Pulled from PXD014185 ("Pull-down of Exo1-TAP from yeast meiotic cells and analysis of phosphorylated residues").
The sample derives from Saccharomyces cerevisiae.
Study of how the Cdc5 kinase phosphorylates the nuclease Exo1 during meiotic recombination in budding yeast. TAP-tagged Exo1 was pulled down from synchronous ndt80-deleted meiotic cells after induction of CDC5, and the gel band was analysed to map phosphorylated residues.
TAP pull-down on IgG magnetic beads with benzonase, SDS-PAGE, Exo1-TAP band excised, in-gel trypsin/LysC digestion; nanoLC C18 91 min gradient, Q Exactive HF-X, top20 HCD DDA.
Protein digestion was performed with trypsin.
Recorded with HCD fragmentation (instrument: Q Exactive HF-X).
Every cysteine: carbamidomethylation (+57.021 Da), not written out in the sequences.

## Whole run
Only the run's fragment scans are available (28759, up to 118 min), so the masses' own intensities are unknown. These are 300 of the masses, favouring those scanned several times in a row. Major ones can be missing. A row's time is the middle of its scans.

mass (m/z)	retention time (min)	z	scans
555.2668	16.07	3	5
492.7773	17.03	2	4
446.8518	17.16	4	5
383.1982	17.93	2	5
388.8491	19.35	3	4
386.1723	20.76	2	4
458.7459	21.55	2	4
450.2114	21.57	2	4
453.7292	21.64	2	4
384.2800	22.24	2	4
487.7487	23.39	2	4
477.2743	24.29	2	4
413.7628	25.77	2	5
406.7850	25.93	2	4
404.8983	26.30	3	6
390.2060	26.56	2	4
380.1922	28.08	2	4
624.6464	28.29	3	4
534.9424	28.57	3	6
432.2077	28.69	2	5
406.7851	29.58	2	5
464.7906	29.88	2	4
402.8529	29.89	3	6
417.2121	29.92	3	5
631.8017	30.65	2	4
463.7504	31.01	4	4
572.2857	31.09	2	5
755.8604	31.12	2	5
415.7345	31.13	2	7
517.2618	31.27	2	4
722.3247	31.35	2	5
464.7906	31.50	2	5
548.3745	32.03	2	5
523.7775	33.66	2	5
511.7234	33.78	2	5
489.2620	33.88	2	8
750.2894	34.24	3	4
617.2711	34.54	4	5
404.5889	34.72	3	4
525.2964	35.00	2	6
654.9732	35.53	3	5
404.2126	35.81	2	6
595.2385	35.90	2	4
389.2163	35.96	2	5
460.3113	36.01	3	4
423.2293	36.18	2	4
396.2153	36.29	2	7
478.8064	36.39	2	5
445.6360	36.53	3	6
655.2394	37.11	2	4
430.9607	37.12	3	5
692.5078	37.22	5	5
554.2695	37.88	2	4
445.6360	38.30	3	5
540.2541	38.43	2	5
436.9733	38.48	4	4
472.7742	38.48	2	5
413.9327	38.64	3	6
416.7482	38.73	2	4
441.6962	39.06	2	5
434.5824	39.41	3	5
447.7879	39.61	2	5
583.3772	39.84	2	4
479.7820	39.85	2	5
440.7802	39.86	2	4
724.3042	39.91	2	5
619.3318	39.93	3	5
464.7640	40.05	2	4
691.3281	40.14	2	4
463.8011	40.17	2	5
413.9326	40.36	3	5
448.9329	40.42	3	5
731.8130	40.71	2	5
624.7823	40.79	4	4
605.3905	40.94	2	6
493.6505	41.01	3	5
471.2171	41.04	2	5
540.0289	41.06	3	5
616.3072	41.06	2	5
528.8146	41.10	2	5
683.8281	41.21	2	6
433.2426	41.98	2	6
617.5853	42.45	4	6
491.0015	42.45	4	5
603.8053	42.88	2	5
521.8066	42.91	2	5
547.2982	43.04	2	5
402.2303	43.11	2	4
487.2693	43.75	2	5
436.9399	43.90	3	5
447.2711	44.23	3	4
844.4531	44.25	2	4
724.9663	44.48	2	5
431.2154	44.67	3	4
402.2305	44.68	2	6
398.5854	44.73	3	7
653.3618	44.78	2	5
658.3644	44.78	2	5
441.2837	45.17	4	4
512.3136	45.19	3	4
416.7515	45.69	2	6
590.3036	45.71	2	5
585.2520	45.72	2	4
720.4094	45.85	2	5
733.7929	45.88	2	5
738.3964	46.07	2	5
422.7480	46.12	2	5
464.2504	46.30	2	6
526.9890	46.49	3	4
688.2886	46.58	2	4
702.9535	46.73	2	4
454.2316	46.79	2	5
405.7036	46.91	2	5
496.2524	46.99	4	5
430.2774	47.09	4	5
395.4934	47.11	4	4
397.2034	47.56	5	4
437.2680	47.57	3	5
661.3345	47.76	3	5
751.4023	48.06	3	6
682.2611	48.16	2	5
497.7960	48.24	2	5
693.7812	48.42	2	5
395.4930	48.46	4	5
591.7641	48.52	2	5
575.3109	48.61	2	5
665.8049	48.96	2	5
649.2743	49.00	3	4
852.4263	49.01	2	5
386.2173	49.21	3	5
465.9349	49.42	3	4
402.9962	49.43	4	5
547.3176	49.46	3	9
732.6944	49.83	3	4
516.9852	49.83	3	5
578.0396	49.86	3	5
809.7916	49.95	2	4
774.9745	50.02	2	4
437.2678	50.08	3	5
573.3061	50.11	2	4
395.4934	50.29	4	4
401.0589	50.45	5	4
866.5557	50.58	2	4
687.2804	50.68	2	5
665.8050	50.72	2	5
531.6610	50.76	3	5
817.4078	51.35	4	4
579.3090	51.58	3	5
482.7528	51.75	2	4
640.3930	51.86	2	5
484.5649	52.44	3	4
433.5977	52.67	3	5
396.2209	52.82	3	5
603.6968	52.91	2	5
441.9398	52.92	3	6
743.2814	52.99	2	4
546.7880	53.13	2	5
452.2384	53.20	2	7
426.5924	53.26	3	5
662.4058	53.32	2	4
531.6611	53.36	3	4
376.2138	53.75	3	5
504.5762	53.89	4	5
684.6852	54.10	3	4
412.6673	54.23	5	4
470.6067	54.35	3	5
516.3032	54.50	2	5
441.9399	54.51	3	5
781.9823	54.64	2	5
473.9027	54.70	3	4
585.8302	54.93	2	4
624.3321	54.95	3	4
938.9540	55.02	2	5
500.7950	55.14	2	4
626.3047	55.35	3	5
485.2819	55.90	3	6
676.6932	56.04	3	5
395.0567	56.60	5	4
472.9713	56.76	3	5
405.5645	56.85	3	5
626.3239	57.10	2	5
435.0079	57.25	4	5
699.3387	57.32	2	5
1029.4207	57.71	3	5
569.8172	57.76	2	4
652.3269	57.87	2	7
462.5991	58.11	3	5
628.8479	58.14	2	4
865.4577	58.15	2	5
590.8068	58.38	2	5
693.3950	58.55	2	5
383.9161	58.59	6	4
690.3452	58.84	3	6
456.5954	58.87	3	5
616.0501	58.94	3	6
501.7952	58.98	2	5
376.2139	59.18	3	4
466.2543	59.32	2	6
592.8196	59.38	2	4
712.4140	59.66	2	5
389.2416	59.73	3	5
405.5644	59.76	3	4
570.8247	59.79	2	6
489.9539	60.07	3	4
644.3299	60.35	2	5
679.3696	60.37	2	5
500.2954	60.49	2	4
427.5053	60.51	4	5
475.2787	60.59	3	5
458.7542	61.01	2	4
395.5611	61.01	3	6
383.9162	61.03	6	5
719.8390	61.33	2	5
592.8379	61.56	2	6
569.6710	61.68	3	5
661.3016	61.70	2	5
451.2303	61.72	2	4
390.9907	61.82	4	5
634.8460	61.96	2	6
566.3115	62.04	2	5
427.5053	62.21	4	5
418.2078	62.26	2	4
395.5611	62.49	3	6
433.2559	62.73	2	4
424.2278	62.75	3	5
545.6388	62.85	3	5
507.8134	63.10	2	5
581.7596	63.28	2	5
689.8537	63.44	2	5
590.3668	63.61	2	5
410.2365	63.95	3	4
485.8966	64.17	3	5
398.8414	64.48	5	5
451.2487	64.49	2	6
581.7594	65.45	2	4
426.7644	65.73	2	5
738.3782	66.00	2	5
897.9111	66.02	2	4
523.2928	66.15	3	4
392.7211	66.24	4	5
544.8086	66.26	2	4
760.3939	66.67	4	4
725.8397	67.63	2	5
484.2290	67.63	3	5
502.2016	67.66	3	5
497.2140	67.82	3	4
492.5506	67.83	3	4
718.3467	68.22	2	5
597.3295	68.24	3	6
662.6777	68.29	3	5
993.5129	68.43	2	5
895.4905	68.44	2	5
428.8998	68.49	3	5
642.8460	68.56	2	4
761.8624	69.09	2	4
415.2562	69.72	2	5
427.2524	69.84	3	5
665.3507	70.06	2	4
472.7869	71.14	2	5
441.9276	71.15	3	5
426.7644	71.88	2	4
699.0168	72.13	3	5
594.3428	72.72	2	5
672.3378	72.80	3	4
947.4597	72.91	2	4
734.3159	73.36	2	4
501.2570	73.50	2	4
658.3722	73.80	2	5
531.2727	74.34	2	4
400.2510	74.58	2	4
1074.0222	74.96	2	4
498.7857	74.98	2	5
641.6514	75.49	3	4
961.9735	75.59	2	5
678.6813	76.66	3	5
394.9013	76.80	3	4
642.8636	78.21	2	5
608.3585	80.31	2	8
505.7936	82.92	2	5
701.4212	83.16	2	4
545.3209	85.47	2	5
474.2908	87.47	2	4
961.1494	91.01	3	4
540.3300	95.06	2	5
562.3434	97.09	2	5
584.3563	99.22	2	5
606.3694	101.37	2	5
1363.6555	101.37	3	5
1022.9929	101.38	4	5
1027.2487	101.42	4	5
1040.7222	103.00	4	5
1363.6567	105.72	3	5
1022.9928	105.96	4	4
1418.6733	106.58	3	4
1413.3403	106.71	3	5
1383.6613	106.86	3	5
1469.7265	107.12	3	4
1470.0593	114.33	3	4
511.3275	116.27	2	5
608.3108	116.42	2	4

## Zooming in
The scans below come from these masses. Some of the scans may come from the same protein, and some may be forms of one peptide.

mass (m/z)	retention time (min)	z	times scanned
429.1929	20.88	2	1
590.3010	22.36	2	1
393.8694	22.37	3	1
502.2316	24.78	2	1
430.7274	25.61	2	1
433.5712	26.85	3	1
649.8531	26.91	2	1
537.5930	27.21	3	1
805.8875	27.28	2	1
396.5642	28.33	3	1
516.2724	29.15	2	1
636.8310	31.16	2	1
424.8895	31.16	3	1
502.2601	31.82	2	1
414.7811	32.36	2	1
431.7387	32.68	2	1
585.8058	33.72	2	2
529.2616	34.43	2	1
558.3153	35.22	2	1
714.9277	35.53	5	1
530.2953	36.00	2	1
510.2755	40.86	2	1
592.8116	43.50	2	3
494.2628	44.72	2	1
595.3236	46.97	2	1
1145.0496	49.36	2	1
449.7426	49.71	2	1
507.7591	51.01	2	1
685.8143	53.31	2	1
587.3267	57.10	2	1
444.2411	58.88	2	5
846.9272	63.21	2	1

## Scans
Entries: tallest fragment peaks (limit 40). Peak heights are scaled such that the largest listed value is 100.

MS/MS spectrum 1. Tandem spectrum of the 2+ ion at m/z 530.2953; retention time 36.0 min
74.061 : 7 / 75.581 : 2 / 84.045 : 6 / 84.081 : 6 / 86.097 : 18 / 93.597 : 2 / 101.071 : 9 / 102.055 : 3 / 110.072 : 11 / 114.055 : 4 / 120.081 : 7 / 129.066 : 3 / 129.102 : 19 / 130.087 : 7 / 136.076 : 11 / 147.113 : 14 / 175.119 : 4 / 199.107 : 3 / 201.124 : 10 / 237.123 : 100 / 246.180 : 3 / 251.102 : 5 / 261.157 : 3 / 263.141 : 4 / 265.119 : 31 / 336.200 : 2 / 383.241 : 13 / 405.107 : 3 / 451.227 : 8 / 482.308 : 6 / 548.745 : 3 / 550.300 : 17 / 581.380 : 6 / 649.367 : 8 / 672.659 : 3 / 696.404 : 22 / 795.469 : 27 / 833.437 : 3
Identified fragments:
- 74.061: a1
- 84.081: Imm-K-NH3
- 110.072: Imm-H
- 129.102: y1-H2O
- 130.087: y1-NH3
- 136.076: Imm-Y
- 147.113: y1
- 237.123: a2
- 246.180: y2
- 263.141: internal-YV
- 265.119: b2
- 383.241: y3
- 451.227: internal-DVVH
- 482.308: y4
- 581.380: y5
- 696.404: y6
- 795.469: y7
Rank 1: TYVDVVHVK
Estimated confidence: 99%

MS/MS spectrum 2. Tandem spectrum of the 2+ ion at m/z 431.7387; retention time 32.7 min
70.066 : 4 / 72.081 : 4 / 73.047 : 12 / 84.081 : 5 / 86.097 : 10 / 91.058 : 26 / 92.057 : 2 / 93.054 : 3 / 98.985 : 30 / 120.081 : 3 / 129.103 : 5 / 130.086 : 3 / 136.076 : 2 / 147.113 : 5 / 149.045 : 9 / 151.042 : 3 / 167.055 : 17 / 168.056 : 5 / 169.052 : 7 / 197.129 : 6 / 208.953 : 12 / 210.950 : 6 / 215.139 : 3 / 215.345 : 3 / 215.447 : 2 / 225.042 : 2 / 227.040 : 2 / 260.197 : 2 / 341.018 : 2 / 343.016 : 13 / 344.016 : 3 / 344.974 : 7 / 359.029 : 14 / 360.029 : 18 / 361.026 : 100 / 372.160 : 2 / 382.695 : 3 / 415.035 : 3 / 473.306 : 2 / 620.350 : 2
Identified fragments:
- 72.081: Imm-V
- 84.081: Imm-K-NH3
- 86.097: Imm-L/I
- 129.103: y1-H2O
- 130.086: y1-NH3
- 147.113: y1
- 215.139: a2
- 260.197: y2
- 372.160: b3-H2O
- 473.306: y4
- 620.350: y5
Rank 1: EIM[Oxidation]NVLK
Estimated confidence: 90%

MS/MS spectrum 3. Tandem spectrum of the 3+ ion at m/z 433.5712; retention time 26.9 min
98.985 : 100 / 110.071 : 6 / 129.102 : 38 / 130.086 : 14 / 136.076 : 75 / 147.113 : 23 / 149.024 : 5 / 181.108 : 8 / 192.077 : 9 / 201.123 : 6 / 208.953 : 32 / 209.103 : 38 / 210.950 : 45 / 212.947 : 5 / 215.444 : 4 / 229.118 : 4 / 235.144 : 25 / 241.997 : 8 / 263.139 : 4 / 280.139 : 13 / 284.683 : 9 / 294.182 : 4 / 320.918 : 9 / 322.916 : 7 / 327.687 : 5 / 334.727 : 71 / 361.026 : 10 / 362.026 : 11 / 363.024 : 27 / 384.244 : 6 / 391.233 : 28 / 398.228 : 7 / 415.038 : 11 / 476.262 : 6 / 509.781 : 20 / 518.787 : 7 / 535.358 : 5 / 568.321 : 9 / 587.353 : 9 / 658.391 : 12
Identified fragments:
- 129.102: y1-H2O
- 130.086: y1-NH3
- 136.076: Imm-Y
- 147.113: y1
- 235.144: a2
- 263.139: b2
- 509.781: y8-H2O^2
- 518.787: y8^2
- 535.358: y4
- 568.321: y9^2
Rank 1: YVEDKEFLKK
Estimated confidence: 90%
Probable co-eluting peptide: AHAPVPFK, 2+, precursor 433.75. Ions: b2 209.103, b3 280.139, y2 294.182, y3 391.233, b5 476.262, y5 587.353, y6 658.391

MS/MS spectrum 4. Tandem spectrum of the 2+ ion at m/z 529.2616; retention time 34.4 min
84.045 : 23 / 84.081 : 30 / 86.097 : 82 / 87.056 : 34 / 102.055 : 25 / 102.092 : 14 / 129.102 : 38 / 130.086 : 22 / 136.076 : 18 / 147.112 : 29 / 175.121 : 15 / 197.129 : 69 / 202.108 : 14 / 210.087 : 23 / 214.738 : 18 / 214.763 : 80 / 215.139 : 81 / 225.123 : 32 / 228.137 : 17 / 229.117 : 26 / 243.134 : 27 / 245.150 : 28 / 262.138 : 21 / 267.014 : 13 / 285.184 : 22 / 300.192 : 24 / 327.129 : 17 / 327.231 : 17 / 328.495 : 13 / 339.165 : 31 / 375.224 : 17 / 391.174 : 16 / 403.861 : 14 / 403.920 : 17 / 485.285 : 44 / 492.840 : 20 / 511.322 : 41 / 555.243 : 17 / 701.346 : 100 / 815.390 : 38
Identified fragments:
- 84.045: Imm-E-H2O
- 84.081: Imm-K-NH3
- 86.097: Imm-L/I
- 87.056: Imm-N
- 102.055: a1
- 129.102: y1-H2O
- 130.086: y1-NH3
- 147.112: y1
- 215.139: a2
- 225.123: b2-H2O
- 229.117: internal-DI
- 243.134: b2
- 262.138: y2
- 327.129: internal-PND
- 339.165: b3-H2O
- 375.224: y3
- 555.243: internal-PNDID
- 701.346: y6
- 815.390: y7
Rank 1: ELNPNDIDK
Estimated confidence: 99%

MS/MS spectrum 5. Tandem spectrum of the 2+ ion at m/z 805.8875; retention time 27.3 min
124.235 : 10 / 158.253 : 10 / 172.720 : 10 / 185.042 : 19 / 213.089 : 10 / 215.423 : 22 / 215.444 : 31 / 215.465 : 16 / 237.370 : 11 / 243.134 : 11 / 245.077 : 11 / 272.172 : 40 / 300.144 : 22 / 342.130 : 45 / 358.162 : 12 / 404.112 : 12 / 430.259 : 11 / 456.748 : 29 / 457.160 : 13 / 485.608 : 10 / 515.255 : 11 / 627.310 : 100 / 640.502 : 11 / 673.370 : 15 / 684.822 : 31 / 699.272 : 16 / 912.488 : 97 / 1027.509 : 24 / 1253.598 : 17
Identified fragments:
- 243.134: b2
- 245.077: internal-ED
- 272.172: y2
- 342.130: internal-EDP
- 358.162: b3
- 456.748: y9^2
- 627.310: y12^2
- 673.370: y6
- 684.822: y13^2
- 699.272: b6
- 912.488: y9
- 1027.509: y10
- 1253.598: y12
Rank 1: IEDPEDPAASKGEPR
Estimated confidence: 90%

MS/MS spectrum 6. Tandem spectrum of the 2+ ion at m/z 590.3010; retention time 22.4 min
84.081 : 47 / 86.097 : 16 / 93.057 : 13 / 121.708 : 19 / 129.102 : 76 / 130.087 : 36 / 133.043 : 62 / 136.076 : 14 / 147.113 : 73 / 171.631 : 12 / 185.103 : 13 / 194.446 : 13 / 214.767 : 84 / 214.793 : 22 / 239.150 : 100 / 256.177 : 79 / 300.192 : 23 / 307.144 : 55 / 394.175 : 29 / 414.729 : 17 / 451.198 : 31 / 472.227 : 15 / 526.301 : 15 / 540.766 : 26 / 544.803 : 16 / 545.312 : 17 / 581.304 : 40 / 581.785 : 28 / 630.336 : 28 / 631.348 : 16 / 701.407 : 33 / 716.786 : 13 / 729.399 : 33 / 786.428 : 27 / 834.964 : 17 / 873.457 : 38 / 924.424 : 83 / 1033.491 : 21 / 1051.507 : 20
Identified fragments:
- 84.081: Imm-K-NH3
- 129.102: y1-H2O
- 130.087: y1-NH3
- 133.043: Imm-C(cam)
- 136.076: Imm-Y
- 147.113: y1
- 239.150: b2-NH3
- 256.177: b2
- 307.144: y2
- 394.175: y3
- 451.198: y4
- 540.766: y9^2
- 581.785: p-NH3^2
- 630.336: b5
- 701.407: a6
- 729.399: b6
- 786.428: b7
- 873.457: b8
- 924.424: y8
- 1033.491: b9
Rank 1: VRPYNVGSCK
Estimated confidence: 99%

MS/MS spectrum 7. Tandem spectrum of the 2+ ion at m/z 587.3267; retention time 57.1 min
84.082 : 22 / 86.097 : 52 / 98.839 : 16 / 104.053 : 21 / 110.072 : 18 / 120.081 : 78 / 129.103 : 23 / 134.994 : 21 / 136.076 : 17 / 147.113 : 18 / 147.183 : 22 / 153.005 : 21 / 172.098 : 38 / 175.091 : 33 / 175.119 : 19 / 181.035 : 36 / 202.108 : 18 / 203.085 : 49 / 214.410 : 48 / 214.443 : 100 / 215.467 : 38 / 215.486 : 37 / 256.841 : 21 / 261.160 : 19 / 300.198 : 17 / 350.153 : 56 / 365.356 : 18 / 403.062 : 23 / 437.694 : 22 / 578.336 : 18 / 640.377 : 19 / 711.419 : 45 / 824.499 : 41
Identified fragments:
- 84.082: Imm-K-NH3
- 86.097: Imm-L/I
- 104.053: Imm-M
- 110.072: Imm-H
- 120.081: Imm-F
- 129.103: y1-H2O
- 147.113: y1
- 175.091: a2
- 203.085: b2
- 261.160: internal-FL
- 350.153: b3
- 640.377: y6
- 711.419: y7
- 824.499: y8
Rank 1: MAFLAIVGSHK
Estimated confidence: 99%

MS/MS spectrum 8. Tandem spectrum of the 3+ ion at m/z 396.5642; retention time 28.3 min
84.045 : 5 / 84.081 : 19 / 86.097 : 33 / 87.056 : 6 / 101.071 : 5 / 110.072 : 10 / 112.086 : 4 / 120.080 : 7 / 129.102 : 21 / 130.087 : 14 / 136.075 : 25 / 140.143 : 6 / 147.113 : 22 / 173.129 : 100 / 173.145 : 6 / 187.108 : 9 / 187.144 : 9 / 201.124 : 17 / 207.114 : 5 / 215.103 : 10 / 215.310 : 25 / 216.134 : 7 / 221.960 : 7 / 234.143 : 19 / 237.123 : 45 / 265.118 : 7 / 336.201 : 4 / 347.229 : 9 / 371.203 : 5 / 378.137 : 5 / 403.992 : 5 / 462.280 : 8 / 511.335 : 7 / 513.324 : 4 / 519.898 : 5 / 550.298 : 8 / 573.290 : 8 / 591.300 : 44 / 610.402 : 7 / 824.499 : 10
Compared with scan 1, this peptide measures about 128.09 Da heavier. The peaks in common include scan 1's b2 and y1. Moved by the same mass: scan 1's y3 to 511.335 (y4 here), y4 to 610.402 (y5 here), y6 to 824.499 (y7 here).
Identified fragments:
- 84.081: Imm-K-NH3
- 110.072: Imm-H
- 129.102: y1-H2O
- 130.087: y1-NH3
- 136.075: Imm-Y
- 147.113: y1
- 237.123: a2
- 265.118: b2
- 336.201: internal-VVH
- 511.335: y4
- 610.402: y5
- 824.499: y7
Rank 1: TYVDVVHVKK
Estimated confidence: 99%

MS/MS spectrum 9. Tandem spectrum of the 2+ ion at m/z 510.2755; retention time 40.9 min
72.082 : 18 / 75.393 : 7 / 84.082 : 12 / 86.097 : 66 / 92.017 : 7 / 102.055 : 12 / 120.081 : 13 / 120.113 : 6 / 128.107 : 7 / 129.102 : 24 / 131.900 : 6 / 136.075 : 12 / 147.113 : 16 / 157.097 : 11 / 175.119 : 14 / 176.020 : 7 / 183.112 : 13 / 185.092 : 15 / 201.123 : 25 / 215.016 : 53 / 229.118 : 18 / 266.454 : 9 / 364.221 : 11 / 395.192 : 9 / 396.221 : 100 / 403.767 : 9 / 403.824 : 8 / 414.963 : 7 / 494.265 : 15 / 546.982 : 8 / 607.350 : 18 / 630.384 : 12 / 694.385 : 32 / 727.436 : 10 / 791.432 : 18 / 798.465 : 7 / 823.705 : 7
Identified fragments:
- 72.082: Imm-V
- 84.082: Imm-K-NH3
- 86.097: Imm-L/I
- 129.102: y1-H2O
- 147.113: y1
- 157.097: internal-PS-CO
- 185.092: internal-PS
- 201.123: a2
- 229.118: b2
- 364.221: y7-CH4SO^2
- 395.192: y3
- 396.221: y7^2
- 494.265: y4
- 607.350: y5
- 630.384: y6-CH4SO
- 694.385: y6
- 727.436: y7-CH4SO
- 791.432: y7
Rank 1: LDPSLVM[Oxidation]TK
Estimated confidence: 99%

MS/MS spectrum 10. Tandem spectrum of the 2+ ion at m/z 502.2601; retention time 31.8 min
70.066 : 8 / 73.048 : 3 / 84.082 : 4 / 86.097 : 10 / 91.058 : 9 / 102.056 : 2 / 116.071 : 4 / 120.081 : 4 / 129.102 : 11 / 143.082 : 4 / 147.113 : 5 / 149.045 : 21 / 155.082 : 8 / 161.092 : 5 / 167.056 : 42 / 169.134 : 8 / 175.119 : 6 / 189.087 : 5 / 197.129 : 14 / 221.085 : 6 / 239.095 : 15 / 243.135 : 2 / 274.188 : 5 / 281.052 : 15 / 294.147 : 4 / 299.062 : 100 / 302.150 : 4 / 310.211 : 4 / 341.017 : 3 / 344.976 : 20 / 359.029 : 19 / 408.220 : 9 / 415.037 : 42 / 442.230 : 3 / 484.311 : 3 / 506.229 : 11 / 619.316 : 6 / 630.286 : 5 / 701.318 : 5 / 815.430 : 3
Identified fragments:
- 70.066: Imm-P
- 84.082: Imm-K-NH3
- 86.097: Imm-L/I
- 129.102: y1-H2O
- 147.113: y1
- 161.092: a2
- 189.087: b2
- 294.147: y2
- 408.220: y7^2
- 442.230: y4-CH4SO
- 506.229: y4
- 619.316: y5
- 815.430: y7
Rank 1: STPVIPDM[Oxidation]K
Estimated confidence: 90%

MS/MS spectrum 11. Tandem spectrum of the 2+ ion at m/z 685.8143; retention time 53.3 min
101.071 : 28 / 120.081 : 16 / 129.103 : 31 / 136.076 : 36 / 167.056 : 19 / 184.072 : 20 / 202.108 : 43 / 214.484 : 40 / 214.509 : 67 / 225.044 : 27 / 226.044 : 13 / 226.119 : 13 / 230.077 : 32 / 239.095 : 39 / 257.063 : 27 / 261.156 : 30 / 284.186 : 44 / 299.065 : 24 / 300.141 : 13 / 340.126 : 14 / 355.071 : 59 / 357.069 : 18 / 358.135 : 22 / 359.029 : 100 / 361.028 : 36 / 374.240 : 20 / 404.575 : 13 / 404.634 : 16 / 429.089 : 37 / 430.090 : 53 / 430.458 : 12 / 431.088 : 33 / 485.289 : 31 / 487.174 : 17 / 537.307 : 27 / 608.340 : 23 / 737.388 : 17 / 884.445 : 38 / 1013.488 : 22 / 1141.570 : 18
Identified fragments:
- 101.071: Imm-Q
- 120.081: Imm-F
- 129.103: y1-H2O
- 136.076: Imm-Y
- 230.077: b2
- 261.156: y2
- 340.126: b3-H2O
- 358.135: b3
- 374.240: y3
- 487.174: b4
- 537.307: y4
- 608.340: y5
- 737.388: y6
- 884.445: y7
- 1013.488: y8
- 1141.570: y9
Rank 1: NDQEFEAYLNK
Estimated confidence: 99%

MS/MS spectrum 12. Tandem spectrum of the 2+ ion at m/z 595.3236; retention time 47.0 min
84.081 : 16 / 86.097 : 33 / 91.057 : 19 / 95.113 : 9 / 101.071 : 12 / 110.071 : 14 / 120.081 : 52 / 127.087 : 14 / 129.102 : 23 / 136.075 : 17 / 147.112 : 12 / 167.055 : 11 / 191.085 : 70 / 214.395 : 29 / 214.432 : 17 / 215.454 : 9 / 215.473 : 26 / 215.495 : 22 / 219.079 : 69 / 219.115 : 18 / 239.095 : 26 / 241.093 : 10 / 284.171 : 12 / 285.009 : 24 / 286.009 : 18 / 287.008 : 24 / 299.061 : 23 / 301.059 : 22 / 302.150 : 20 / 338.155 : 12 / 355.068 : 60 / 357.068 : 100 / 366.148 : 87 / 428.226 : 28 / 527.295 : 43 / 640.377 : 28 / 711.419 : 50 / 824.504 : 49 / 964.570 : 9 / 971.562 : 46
Against scan 7, this peptide measures about 15.99 Da heavier. The peaks in common include scan 7's y1, y6, y7 and y8. Shifted by that mass: scan 7's b2 to 219.079, b3 to 366.148.
Identified fragments:
- 84.081: Imm-K-NH3
- 86.097: Imm-L/I
- 110.071: Imm-H
- 120.081: Imm-F
- 129.102: y1-H2O
- 147.112: y1
- 191.085: a2
- 219.079: b2
- 219.115: internal-AF
- 284.171: y2
- 302.150: b3-CH4SO
- 338.155: a3
- 366.148: b3
- 428.226: y4
- 527.295: y5
- 640.377: y6
- 711.419: y7
- 824.504: y8
- 971.562: y9
Rank 1: M[Oxidation]AFLAIVGSHK
Estimated confidence: 99%

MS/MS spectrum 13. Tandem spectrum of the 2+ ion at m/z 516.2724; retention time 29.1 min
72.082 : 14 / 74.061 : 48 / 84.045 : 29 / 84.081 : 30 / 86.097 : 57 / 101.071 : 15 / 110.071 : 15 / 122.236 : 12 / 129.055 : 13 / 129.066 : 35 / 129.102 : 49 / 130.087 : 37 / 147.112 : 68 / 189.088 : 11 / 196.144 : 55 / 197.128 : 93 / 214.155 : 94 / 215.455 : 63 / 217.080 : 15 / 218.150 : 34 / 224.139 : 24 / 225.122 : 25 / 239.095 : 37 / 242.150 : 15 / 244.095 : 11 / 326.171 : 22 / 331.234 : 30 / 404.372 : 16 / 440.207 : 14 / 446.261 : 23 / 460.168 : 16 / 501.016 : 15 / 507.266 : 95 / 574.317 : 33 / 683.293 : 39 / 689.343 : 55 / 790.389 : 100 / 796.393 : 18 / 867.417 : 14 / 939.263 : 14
Identified fragments:
- 74.061: Imm-T
- 84.045: Imm-Q-NH3
- 84.081: Imm-K-NH3
- 86.097: Imm-L/I
- 101.071: a1
- 129.102: y1-H2O
- 130.087: y1-NH3
- 147.112: y1
- 189.088: internal-TD-CO
- 214.155: a2
- 217.080: internal-TD
- 218.150: y2
- 224.139: b2-H2O
- 225.122: b2-NH3
- 242.150: b2
- 244.095: internal-DQ
- 326.171: b3-NH3
- 331.234: y3
- 440.207: b4-H2O
- 446.261: y4
- 460.168: internal-TDQD
- 507.266: p-H2O^2
- 574.317: y5
- 683.293: b6-H2O
- 689.343: y6
- 790.389: y7
- 796.393: b7-H2O
- 867.417: b8-H2O
Rank 1: QITDQDLAK
Estimated confidence: 99%

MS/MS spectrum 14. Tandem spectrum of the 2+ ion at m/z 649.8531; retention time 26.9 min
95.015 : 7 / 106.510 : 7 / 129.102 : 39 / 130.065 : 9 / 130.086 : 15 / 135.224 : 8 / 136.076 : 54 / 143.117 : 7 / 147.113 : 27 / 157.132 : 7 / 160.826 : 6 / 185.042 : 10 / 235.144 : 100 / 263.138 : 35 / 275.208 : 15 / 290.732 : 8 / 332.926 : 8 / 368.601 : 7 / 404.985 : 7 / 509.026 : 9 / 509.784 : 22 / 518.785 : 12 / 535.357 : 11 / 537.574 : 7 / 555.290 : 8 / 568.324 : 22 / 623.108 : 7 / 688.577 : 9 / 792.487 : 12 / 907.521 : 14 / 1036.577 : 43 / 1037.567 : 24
Same neutral mass as scan 3, at another charge and at about the same time. Recurring here: scan 3's b2, y1, y4, y8^2 and y9^2.
Identified fragments:
- 129.102: y1-H2O
- 130.086: y1-NH3
- 136.076: Imm-Y
- 147.113: y1
- 235.144: a2
- 263.138: b2
- 275.208: y2
- 509.784: y8-H2O^2
- 518.785: y8^2
- 535.357: y4
- 568.324: y9^2
- 792.487: y6
- 907.521: y7
- 1036.577: y8
Rank 1: YVEDKEFLKK
Estimated confidence: 99%

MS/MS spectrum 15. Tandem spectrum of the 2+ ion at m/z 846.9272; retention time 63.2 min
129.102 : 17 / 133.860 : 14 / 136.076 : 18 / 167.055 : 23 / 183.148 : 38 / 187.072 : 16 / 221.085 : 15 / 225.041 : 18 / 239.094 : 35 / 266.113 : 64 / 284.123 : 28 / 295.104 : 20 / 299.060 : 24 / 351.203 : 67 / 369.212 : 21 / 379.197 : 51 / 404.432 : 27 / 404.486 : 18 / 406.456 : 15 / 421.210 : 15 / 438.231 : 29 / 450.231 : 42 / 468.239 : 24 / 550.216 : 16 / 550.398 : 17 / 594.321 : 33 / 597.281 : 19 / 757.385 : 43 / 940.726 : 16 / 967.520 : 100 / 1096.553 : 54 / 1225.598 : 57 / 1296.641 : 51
Identified fragments:
- 129.102: y1-H2O
- 136.076: Imm-Y
- 187.072: b2
- 266.113: b3-H2O
- 284.123: b3
- 379.197: b4-H2O
- 421.210: y3-NH3
- 438.231: y3
- 450.231: b5-H2O
- 468.239: b5
- 594.321: y5
- 597.281: b6
- 757.385: y6
- 967.520: y8
- 1096.553: y9
- 1225.598: y10
- 1296.641: y11
Rank 1: EGPLAEEPIYGVQYK
Estimated confidence: 99%

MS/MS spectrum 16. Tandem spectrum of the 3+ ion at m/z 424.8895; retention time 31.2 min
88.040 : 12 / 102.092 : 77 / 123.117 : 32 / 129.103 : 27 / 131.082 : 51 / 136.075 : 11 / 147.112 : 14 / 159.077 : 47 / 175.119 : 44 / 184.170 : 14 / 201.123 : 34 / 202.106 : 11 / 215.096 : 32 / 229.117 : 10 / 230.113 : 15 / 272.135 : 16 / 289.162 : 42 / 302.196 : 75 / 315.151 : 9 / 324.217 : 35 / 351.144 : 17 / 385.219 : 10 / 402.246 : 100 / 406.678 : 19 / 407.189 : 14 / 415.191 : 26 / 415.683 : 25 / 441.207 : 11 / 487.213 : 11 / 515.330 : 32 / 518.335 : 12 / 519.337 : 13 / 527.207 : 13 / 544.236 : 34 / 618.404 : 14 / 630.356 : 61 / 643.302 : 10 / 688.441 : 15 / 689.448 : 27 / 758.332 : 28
Identified fragments:
- 88.040: Imm-D
- 175.119: y1
- 272.135: y2-NH3
- 289.162: y2
- 385.219: y3-NH3
- 402.246: y3
- 487.213: b4
- 515.330: y4
- 527.207: b5-NH3
- 544.236: b5
- 630.356: y5
- 643.302: b6
- 758.332: b7
Rank 1: KENDGVDIINR
Estimated confidence: 99%

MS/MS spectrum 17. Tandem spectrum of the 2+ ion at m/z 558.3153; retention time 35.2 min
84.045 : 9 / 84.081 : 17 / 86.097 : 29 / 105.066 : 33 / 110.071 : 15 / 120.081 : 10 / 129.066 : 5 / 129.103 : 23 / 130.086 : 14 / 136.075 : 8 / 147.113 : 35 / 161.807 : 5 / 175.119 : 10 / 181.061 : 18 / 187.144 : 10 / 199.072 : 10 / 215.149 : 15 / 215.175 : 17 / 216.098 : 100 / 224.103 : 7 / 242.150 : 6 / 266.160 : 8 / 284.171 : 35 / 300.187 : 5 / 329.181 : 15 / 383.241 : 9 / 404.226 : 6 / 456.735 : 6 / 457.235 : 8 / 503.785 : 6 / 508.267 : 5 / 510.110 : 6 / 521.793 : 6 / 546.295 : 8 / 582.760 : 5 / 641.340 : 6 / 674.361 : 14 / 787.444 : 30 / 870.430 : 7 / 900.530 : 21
Identified fragments:
- 84.045: Imm-Q-NH3
- 84.081: Imm-K-NH3
- 86.097: Imm-L/I
- 110.071: Imm-H
- 129.103: y1-H2O
- 130.086: y1-NH3
- 136.075: Imm-Y
- 147.113: y1
- 199.072: b2-NH3
- 216.098: b2
- 242.150: internal-QI
- 266.160: y2-H2O
- 284.171: y2
- 329.181: b3
- 383.241: y3
- 546.295: y4
- 674.361: y5
- 787.444: y6
- 900.530: y7
Rank 1: SQILQYVHK
Estimated confidence: 99%

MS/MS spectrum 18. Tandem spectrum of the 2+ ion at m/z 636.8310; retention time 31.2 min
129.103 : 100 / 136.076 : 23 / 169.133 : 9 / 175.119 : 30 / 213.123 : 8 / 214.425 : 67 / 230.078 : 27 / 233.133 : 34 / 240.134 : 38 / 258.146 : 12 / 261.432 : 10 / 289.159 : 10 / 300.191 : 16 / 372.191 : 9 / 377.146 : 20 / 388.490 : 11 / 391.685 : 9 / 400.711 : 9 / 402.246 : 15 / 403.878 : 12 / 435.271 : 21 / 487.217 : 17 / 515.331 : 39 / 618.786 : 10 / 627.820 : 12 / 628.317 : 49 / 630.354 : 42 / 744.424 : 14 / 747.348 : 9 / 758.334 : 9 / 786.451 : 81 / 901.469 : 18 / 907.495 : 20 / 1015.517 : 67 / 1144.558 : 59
Same neutral mass as scan 16, in a different charge state and at about the same time. Recurring here: that scan's b4, b7, y1, y2, y3, y4 and y5.
Identified fragments:
- 175.119: y1
- 230.078: internal-ND
- 240.134: b2-H2O
- 258.146: b2
- 289.159: y2
- 372.191: b3
- 402.246: y3
- 487.217: b4
- 515.331: y4
- 627.820: p-H2O^2
- 628.317: p-NH3^2
- 630.354: y5
- 758.334: b7
- 786.451: y7
- 901.469: y8
- 1015.517: y9
- 1144.558: y10
Rank 1: KENDGVDIINR
Estimated confidence: 99%

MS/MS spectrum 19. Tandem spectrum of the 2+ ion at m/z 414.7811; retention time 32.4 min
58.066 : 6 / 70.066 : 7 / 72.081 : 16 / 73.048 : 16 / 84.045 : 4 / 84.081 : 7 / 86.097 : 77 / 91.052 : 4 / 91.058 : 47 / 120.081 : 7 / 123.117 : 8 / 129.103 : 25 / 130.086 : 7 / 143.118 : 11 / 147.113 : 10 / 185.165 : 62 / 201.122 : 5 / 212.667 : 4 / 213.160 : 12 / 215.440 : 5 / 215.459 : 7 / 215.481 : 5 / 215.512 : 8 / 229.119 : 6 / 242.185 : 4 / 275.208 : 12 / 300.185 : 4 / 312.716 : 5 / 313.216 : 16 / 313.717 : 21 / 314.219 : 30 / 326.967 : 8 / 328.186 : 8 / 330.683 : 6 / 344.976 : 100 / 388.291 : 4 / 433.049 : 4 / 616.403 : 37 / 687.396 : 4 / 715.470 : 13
Identified fragments:
- 72.081: Imm-V
- 84.081: Imm-K-NH3
- 86.097: Imm-L/I
- 129.103: y1-H2O
- 130.086: y1-NH3
- 147.113: y1
- 185.165: a2
- 201.122: internal-DL-CO
- 213.160: b2
- 229.119: internal-DL
- 242.185: internal-IK
- 275.208: y2
- 328.186: b3
- 388.291: y3
- 616.403: y5
- 715.470: y6
Rank 1: LVDLIKK
Estimated confidence: 98%

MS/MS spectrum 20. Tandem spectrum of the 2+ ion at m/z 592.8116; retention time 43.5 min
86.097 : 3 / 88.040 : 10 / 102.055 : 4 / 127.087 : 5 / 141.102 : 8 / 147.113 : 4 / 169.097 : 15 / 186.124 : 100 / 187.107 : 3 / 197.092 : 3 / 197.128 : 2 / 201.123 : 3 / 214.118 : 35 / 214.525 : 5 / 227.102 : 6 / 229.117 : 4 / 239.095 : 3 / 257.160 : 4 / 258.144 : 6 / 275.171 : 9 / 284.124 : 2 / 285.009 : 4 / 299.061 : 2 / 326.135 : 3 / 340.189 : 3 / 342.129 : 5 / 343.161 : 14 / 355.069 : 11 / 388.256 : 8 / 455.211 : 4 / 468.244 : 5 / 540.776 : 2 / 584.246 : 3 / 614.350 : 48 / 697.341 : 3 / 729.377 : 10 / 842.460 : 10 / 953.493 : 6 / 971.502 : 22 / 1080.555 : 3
Identified fragments: no assignments
Rank 1: none found

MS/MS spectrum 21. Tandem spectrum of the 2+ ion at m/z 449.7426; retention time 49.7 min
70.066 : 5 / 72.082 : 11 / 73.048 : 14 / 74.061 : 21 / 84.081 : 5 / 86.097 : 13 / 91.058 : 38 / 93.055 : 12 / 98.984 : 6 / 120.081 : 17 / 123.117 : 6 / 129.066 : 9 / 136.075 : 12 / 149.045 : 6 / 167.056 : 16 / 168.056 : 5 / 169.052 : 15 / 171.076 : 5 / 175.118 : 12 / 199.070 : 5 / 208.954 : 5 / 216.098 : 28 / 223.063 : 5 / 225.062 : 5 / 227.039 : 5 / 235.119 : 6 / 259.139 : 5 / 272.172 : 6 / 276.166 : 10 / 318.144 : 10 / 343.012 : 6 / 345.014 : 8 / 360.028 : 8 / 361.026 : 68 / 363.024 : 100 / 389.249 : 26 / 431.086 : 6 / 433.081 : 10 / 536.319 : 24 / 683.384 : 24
Identified fragments:
- 74.061: a1
- 86.097: Imm-L/I
- 120.081: Imm-F
- 175.118: y1
- 199.070: b2-NH3
- 216.098: b2
- 259.139: y2-NH3
- 276.166: y2
- 389.249: y3
- 536.319: y4
- 683.384: y5
Rank 1: TNFFITR
Estimated confidence: 98%

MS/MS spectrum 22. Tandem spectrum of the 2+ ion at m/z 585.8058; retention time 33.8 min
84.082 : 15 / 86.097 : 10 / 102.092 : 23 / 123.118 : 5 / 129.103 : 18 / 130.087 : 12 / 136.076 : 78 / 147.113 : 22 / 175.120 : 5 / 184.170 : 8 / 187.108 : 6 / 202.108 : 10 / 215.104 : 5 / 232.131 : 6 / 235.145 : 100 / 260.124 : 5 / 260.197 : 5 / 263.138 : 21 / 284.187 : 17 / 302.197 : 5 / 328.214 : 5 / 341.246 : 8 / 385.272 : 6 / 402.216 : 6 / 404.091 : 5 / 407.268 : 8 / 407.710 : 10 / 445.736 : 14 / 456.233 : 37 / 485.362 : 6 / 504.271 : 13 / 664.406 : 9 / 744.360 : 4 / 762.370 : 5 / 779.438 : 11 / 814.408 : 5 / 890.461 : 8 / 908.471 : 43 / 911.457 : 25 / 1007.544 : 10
Against scan 14, this peptide measures about 128.09 Da lighter. The peaks in common include scan 14's b2 and y1. Moved by the same mass, divided by the ion's charge: scan 14's y4 to 407.268 (y3 here), y6 to 664.406 (y5 here), y7 to 779.438 (y6 here), y8 to 908.471 (y7 here), y9^2 to 504.271 (y8^2 here).
Identified fragments:
- 84.082: Imm-K-NH3
- 86.097: Imm-L/I
- 129.103: y1-H2O
- 130.087: y1-NH3
- 136.076: Imm-Y
- 147.113: y1
- 235.145: a2
- 260.197: y2
- 263.138: b2
- 407.268: y3
- 445.736: y7-H2O^2
- 504.271: y8^2
- 664.406: y5
- 779.438: y6
- 890.461: y7-H2O
- 908.471: y7
- 1007.544: y8
Rank 1: YVEDKEFLK
Estimated confidence: 99%

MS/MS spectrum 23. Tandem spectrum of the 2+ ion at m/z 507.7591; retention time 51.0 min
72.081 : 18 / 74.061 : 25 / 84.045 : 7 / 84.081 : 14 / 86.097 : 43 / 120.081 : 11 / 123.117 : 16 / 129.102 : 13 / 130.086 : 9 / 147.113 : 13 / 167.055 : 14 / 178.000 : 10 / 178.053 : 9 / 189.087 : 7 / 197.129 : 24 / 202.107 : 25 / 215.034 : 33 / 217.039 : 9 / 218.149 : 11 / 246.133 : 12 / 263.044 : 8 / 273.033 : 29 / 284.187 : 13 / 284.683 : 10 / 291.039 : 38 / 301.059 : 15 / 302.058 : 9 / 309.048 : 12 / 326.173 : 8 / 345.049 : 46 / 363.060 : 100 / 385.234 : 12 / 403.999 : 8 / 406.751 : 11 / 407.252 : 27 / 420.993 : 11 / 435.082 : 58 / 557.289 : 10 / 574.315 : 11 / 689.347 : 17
Against scan 13, this peptide measures about 17.03 Da lighter. Recurring here: scan 13's y1, y2, y5 and y6.
Identified fragments:
- 74.061: Imm-T
- 84.045: a1
- 84.081: Imm-K-NH3
- 86.097: Imm-L/I
- 129.102: y1-H2O
- 130.086: y1-NH3
- 147.113: y1
- 197.129: a2
- 218.149: y2
- 326.173: b3
- 557.289: y5-NH3
- 574.315: y5
- 689.347: y6
Rank 1: [Gln->pyro-Glu]-QITDQDLAK
Estimated confidence: 99%

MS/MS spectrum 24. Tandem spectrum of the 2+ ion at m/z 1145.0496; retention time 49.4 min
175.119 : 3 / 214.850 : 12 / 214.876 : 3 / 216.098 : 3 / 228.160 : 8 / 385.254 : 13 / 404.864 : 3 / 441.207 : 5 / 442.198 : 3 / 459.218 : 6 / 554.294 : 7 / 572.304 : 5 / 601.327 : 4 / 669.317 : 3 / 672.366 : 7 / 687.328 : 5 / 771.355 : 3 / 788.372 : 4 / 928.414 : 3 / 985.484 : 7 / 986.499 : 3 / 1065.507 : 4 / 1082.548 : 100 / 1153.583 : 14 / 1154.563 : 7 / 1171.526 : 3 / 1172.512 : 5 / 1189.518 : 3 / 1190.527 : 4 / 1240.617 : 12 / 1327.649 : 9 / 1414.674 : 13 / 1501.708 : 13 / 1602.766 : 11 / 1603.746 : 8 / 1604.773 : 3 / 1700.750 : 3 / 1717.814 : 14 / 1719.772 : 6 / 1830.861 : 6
Identified fragments:
- 175.119: y1
- 216.098: internal-NT
- 385.254: y3
- 441.207: b5-H2O
- 442.198: b5-NH3
- 459.218: b5
- 554.294: b6-H2O
- 572.304: b6
- 601.327: y5
- 669.317: b7-H2O
- 672.366: y6
- 687.328: b7
- 771.355: b8-NH3
- 788.372: b8
- 985.484: y9
- 1065.507: y10-NH3
- 1082.548: y10
- 1153.583: y11
- 1189.518: b13-H2O
- 1190.527: b13-NH3
- 1240.617: y12
- 1327.649: y13
- 1414.674: y14
- 1501.708: y15
- 1602.766: y16
- 1700.750: y17-NH3
- 1830.861: y18
Rank 1: SGVNTLDTSSSSAPPSEASEPLR
Estimated confidence: 99%

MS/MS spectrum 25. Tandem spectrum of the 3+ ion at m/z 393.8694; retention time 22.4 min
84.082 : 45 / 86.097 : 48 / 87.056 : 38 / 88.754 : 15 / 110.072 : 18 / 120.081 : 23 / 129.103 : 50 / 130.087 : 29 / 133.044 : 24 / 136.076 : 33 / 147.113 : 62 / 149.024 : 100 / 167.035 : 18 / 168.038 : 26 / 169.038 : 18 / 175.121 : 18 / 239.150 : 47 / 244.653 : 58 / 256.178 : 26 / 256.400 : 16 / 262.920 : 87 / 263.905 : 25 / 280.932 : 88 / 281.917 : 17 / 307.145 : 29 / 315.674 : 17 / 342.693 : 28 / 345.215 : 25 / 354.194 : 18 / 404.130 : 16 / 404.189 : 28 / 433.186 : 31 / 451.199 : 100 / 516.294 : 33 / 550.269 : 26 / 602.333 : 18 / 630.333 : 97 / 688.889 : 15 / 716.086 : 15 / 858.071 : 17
Same neutral mass as scan 6, at another charge and at about the same time. The peaks in common include that scan's b2, b5, y1, y2 and y4.
Identified fragments:
- 84.082: Imm-K-NH3
- 87.056: Imm-N
- 129.103: y1-H2O
- 130.087: y1-NH3
- 133.044: Imm-C(cam)
- 136.076: Imm-Y
- 147.113: y1
- 239.150: b2-NH3
- 256.178: b2
- 307.145: y2
- 315.674: b5^2
- 433.186: y4-H2O
- 451.199: y4
- 516.294: b4
- 550.269: y5
- 630.333: b5
Rank 1: VRPYNVGSCK
Estimated confidence: 99%

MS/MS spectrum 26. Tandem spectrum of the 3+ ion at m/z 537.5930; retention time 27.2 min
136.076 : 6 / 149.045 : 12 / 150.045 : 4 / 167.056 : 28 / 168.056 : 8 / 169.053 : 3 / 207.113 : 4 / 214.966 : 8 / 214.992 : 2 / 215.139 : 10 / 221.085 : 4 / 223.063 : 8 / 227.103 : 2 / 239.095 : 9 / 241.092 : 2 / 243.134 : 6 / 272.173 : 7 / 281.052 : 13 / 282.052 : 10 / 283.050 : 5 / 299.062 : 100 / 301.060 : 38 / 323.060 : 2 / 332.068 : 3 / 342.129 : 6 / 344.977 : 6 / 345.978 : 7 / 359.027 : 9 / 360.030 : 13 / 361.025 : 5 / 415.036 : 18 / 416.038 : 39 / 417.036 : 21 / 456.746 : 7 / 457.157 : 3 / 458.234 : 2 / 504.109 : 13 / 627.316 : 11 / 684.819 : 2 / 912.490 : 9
Same neutral mass as scan 5, at another charge and at about the same time. The peaks in common include that scan's b2, y2, y9, y9^2, y12^2 and y13^2.
Identified fragments:
- 215.139: a2
- 243.134: b2
- 272.173: y2
- 456.746: y9^2
- 458.234: y4
- 627.316: y12^2
- 684.819: y13^2
- 912.490: y9
Rank 1: IEDPEDPAASKGEPR
Estimated confidence: 90%

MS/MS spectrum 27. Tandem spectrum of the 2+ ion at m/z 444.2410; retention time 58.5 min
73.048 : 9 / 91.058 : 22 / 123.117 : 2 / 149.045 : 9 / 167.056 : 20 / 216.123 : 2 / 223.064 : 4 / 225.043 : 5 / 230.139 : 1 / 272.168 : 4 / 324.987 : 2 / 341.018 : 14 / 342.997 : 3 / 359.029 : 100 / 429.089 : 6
Identified fragments: no assignments
Rank 1: none found

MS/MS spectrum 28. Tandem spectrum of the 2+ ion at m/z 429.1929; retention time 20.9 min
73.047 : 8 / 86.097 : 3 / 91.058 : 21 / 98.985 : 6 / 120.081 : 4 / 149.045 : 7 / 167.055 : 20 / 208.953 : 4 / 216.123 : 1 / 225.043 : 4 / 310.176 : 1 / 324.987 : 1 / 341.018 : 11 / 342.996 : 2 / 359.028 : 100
Identified fragments:
- 120.081: Imm-F
- 310.176: y2
Rank 1: FNNGDYK
Estimated confidence: 60%

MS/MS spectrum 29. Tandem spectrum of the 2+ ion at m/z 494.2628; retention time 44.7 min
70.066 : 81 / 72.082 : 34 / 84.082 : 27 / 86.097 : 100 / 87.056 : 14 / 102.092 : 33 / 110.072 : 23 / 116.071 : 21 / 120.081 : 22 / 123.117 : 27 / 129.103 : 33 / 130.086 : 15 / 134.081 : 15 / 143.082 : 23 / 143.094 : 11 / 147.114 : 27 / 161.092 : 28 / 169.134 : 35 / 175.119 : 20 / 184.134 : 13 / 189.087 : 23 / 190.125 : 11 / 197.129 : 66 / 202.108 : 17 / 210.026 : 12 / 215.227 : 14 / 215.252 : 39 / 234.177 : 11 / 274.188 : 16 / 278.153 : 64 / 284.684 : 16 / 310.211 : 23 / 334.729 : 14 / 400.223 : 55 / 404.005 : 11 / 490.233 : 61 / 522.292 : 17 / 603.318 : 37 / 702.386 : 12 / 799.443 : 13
Compared with scan 10, the neutral mass is about 15.99 Da lighter. The peaks in common include that scan's b2 and y1. Shifted by that mass, divided by the ion's charge: that scan's y2 to 278.153, y4 to 490.233, y5 to 603.318, y7 to 799.443, y7^2 to 400.223.
Identified fragments:
- 70.066: Imm-P
- 72.082: Imm-V
- 84.082: Imm-K-NH3
- 86.097: Imm-L/I
- 129.103: y1-H2O
- 130.086: y1-NH3
- 147.114: y1
- 161.092: a2
- 169.134: internal-PV-CO
- 189.087: b2
- 197.129: internal-PV
- 278.153: y2
- 310.211: internal-PVI
- 400.223: y7^2
- 490.233: y4
- 522.292: internal-PVIPD
- 603.318: y5
- 702.386: y6
- 799.443: y7
Rank 1: STPVIPDMK
Estimated confidence: 99%

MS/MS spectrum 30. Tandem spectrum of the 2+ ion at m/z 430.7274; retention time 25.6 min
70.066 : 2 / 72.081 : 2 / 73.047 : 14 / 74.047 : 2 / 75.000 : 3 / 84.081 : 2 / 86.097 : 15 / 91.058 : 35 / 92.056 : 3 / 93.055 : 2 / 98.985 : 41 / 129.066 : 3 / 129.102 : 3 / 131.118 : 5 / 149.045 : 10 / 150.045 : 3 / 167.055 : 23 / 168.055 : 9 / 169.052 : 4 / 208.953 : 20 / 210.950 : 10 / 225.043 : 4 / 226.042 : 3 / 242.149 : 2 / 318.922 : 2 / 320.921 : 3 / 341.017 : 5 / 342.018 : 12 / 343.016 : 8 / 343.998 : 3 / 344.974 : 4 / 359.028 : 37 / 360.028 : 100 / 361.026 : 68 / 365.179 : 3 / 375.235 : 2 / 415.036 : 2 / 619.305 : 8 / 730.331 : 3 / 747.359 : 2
Identified fragments:
- 86.097: Imm-L/I
- 242.149: b2
- 365.179: y6-H2O^2
- 375.235: y3
- 619.305: y5
- 730.331: y6-NH3
- 747.359: y6
Rank 1: LQEDLSR
Estimated confidence: 85%

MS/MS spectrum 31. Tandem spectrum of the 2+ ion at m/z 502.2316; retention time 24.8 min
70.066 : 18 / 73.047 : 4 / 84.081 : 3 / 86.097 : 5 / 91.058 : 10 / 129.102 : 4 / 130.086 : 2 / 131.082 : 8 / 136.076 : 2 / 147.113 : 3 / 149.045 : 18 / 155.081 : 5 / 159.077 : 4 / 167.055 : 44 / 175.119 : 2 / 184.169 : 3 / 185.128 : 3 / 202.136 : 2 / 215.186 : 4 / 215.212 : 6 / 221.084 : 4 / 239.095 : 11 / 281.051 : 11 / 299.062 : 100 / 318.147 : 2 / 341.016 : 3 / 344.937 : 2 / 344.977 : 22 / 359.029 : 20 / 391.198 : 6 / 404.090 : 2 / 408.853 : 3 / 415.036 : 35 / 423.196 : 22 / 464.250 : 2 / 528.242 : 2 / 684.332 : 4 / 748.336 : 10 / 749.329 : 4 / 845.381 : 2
Identified fragments:
- 70.066: Imm-P
- 84.081: Imm-K-NH3
- 129.102: y1-H2O
- 130.086: y1-NH3
- 131.082: a2
- 136.076: Imm-Y
- 147.113: y1
- 159.077: b2
- 391.198: y7-CH4SO^2
- 423.196: y7^2
- 464.250: y4-CH4SO
- 528.242: y4
- 684.332: y6-CH4SO
- 748.336: y6
- 845.381: y7
Rank 1: SAPGYYM[Oxidation]AK
Estimated confidence: 98%

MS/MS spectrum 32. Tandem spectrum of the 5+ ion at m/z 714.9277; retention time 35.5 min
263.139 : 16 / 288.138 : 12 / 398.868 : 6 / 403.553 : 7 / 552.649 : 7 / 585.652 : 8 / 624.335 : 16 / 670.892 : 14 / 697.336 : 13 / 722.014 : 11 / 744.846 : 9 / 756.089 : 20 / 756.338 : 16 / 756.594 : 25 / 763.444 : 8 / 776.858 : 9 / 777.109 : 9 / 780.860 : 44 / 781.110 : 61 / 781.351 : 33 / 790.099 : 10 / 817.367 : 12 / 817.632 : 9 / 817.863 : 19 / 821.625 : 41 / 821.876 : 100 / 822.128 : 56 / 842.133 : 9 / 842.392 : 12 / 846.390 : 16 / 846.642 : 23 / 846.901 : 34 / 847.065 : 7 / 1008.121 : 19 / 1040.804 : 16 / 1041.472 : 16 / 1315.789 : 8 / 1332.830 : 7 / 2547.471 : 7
Identified fragments: no assignments
Rank 1: unknown

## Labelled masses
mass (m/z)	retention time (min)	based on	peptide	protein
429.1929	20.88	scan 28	FNNGDYK (uncertain)	GPH1, if the peptide is right
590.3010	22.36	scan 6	VRPYNVGSCK	MCM4
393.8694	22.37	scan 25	VRPYNVGSCK	MCM4
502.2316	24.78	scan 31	SAPGYYM[Oxidation]AK	GPH1
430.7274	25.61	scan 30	LQEDLSR	MCM4
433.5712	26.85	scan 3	YVEDKEFLKK	GPH1
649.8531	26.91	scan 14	YVEDKEFLKK	GPH1
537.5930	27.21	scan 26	IEDPEDPAASKGEPR	a variant or close relative of GPH1
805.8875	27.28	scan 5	IEDPEDPAASKGEPR	a variant or close relative of GPH1
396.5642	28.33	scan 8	TYVDVVHVKK	MCM4
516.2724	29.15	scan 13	QITDQDLAK	MCM4
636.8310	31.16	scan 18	KENDGVDIINR	GPH1
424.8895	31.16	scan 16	KENDGVDIINR	GPH1
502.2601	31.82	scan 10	STPVIPDM[Oxidation]K	MCM4
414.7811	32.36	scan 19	LVDLIKK	GPH1
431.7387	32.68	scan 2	EIM[Oxidation]NVLK	MCM4
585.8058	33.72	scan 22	YVEDKEFLK	GPH1
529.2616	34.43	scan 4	ELNPNDIDK	MCM4
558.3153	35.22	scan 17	SQILQYVHK	MCM4
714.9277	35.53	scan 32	unlabelled	-
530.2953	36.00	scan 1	TYVDVVHVK	MCM4
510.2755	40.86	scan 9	LDPSLVM[Oxidation]TK	GDH2
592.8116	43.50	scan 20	unlabelled	-
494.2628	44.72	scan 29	STPVIPDMK	MCM4
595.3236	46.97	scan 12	M[Oxidation]AFLAIVGSHK	GPH1
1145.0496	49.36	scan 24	SGVNTLDTSSSSAPPSEASEPLR	MCM4
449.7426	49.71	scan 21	TNFFITR	GDH2
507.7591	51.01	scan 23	[Gln->pyro-Glu]-QITDQDLAK	MCM4
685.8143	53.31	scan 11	NDQEFEAYLNK	GDH2
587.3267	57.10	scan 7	MAFLAIVGSHK	GPH1
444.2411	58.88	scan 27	unlabelled	-
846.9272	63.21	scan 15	EGPLAEEPIYGVQYK	SNU114

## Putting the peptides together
- Scans 1, 2, 4, 6, 8, 10, 13, 17, 23, 24, 25, 29 and 30: 10 peptides of DNA replication licensing factor MCM4 (MCM4, P30665). These scans cover residues 156-178, 303-312, 316-324, 335-343, 459-468, 500-508, 575-583 and 861-874 of its 933 residues.
- Scans 3, 5, 7, 12, 14, 16, 18, 19, 22, 26 and 31: 7 peptides of Glycogen phosphorylase (GPH1, P06738) or of its close relatives. Scan 28 may belong here too.
- Scans 9, 11 and 21: 3 peptides of NAD-specific glutamate dehydrogenase (GDH2, P33327). These scans cover residues 494-504, 529-535 and 543-551 of its 1092 residues.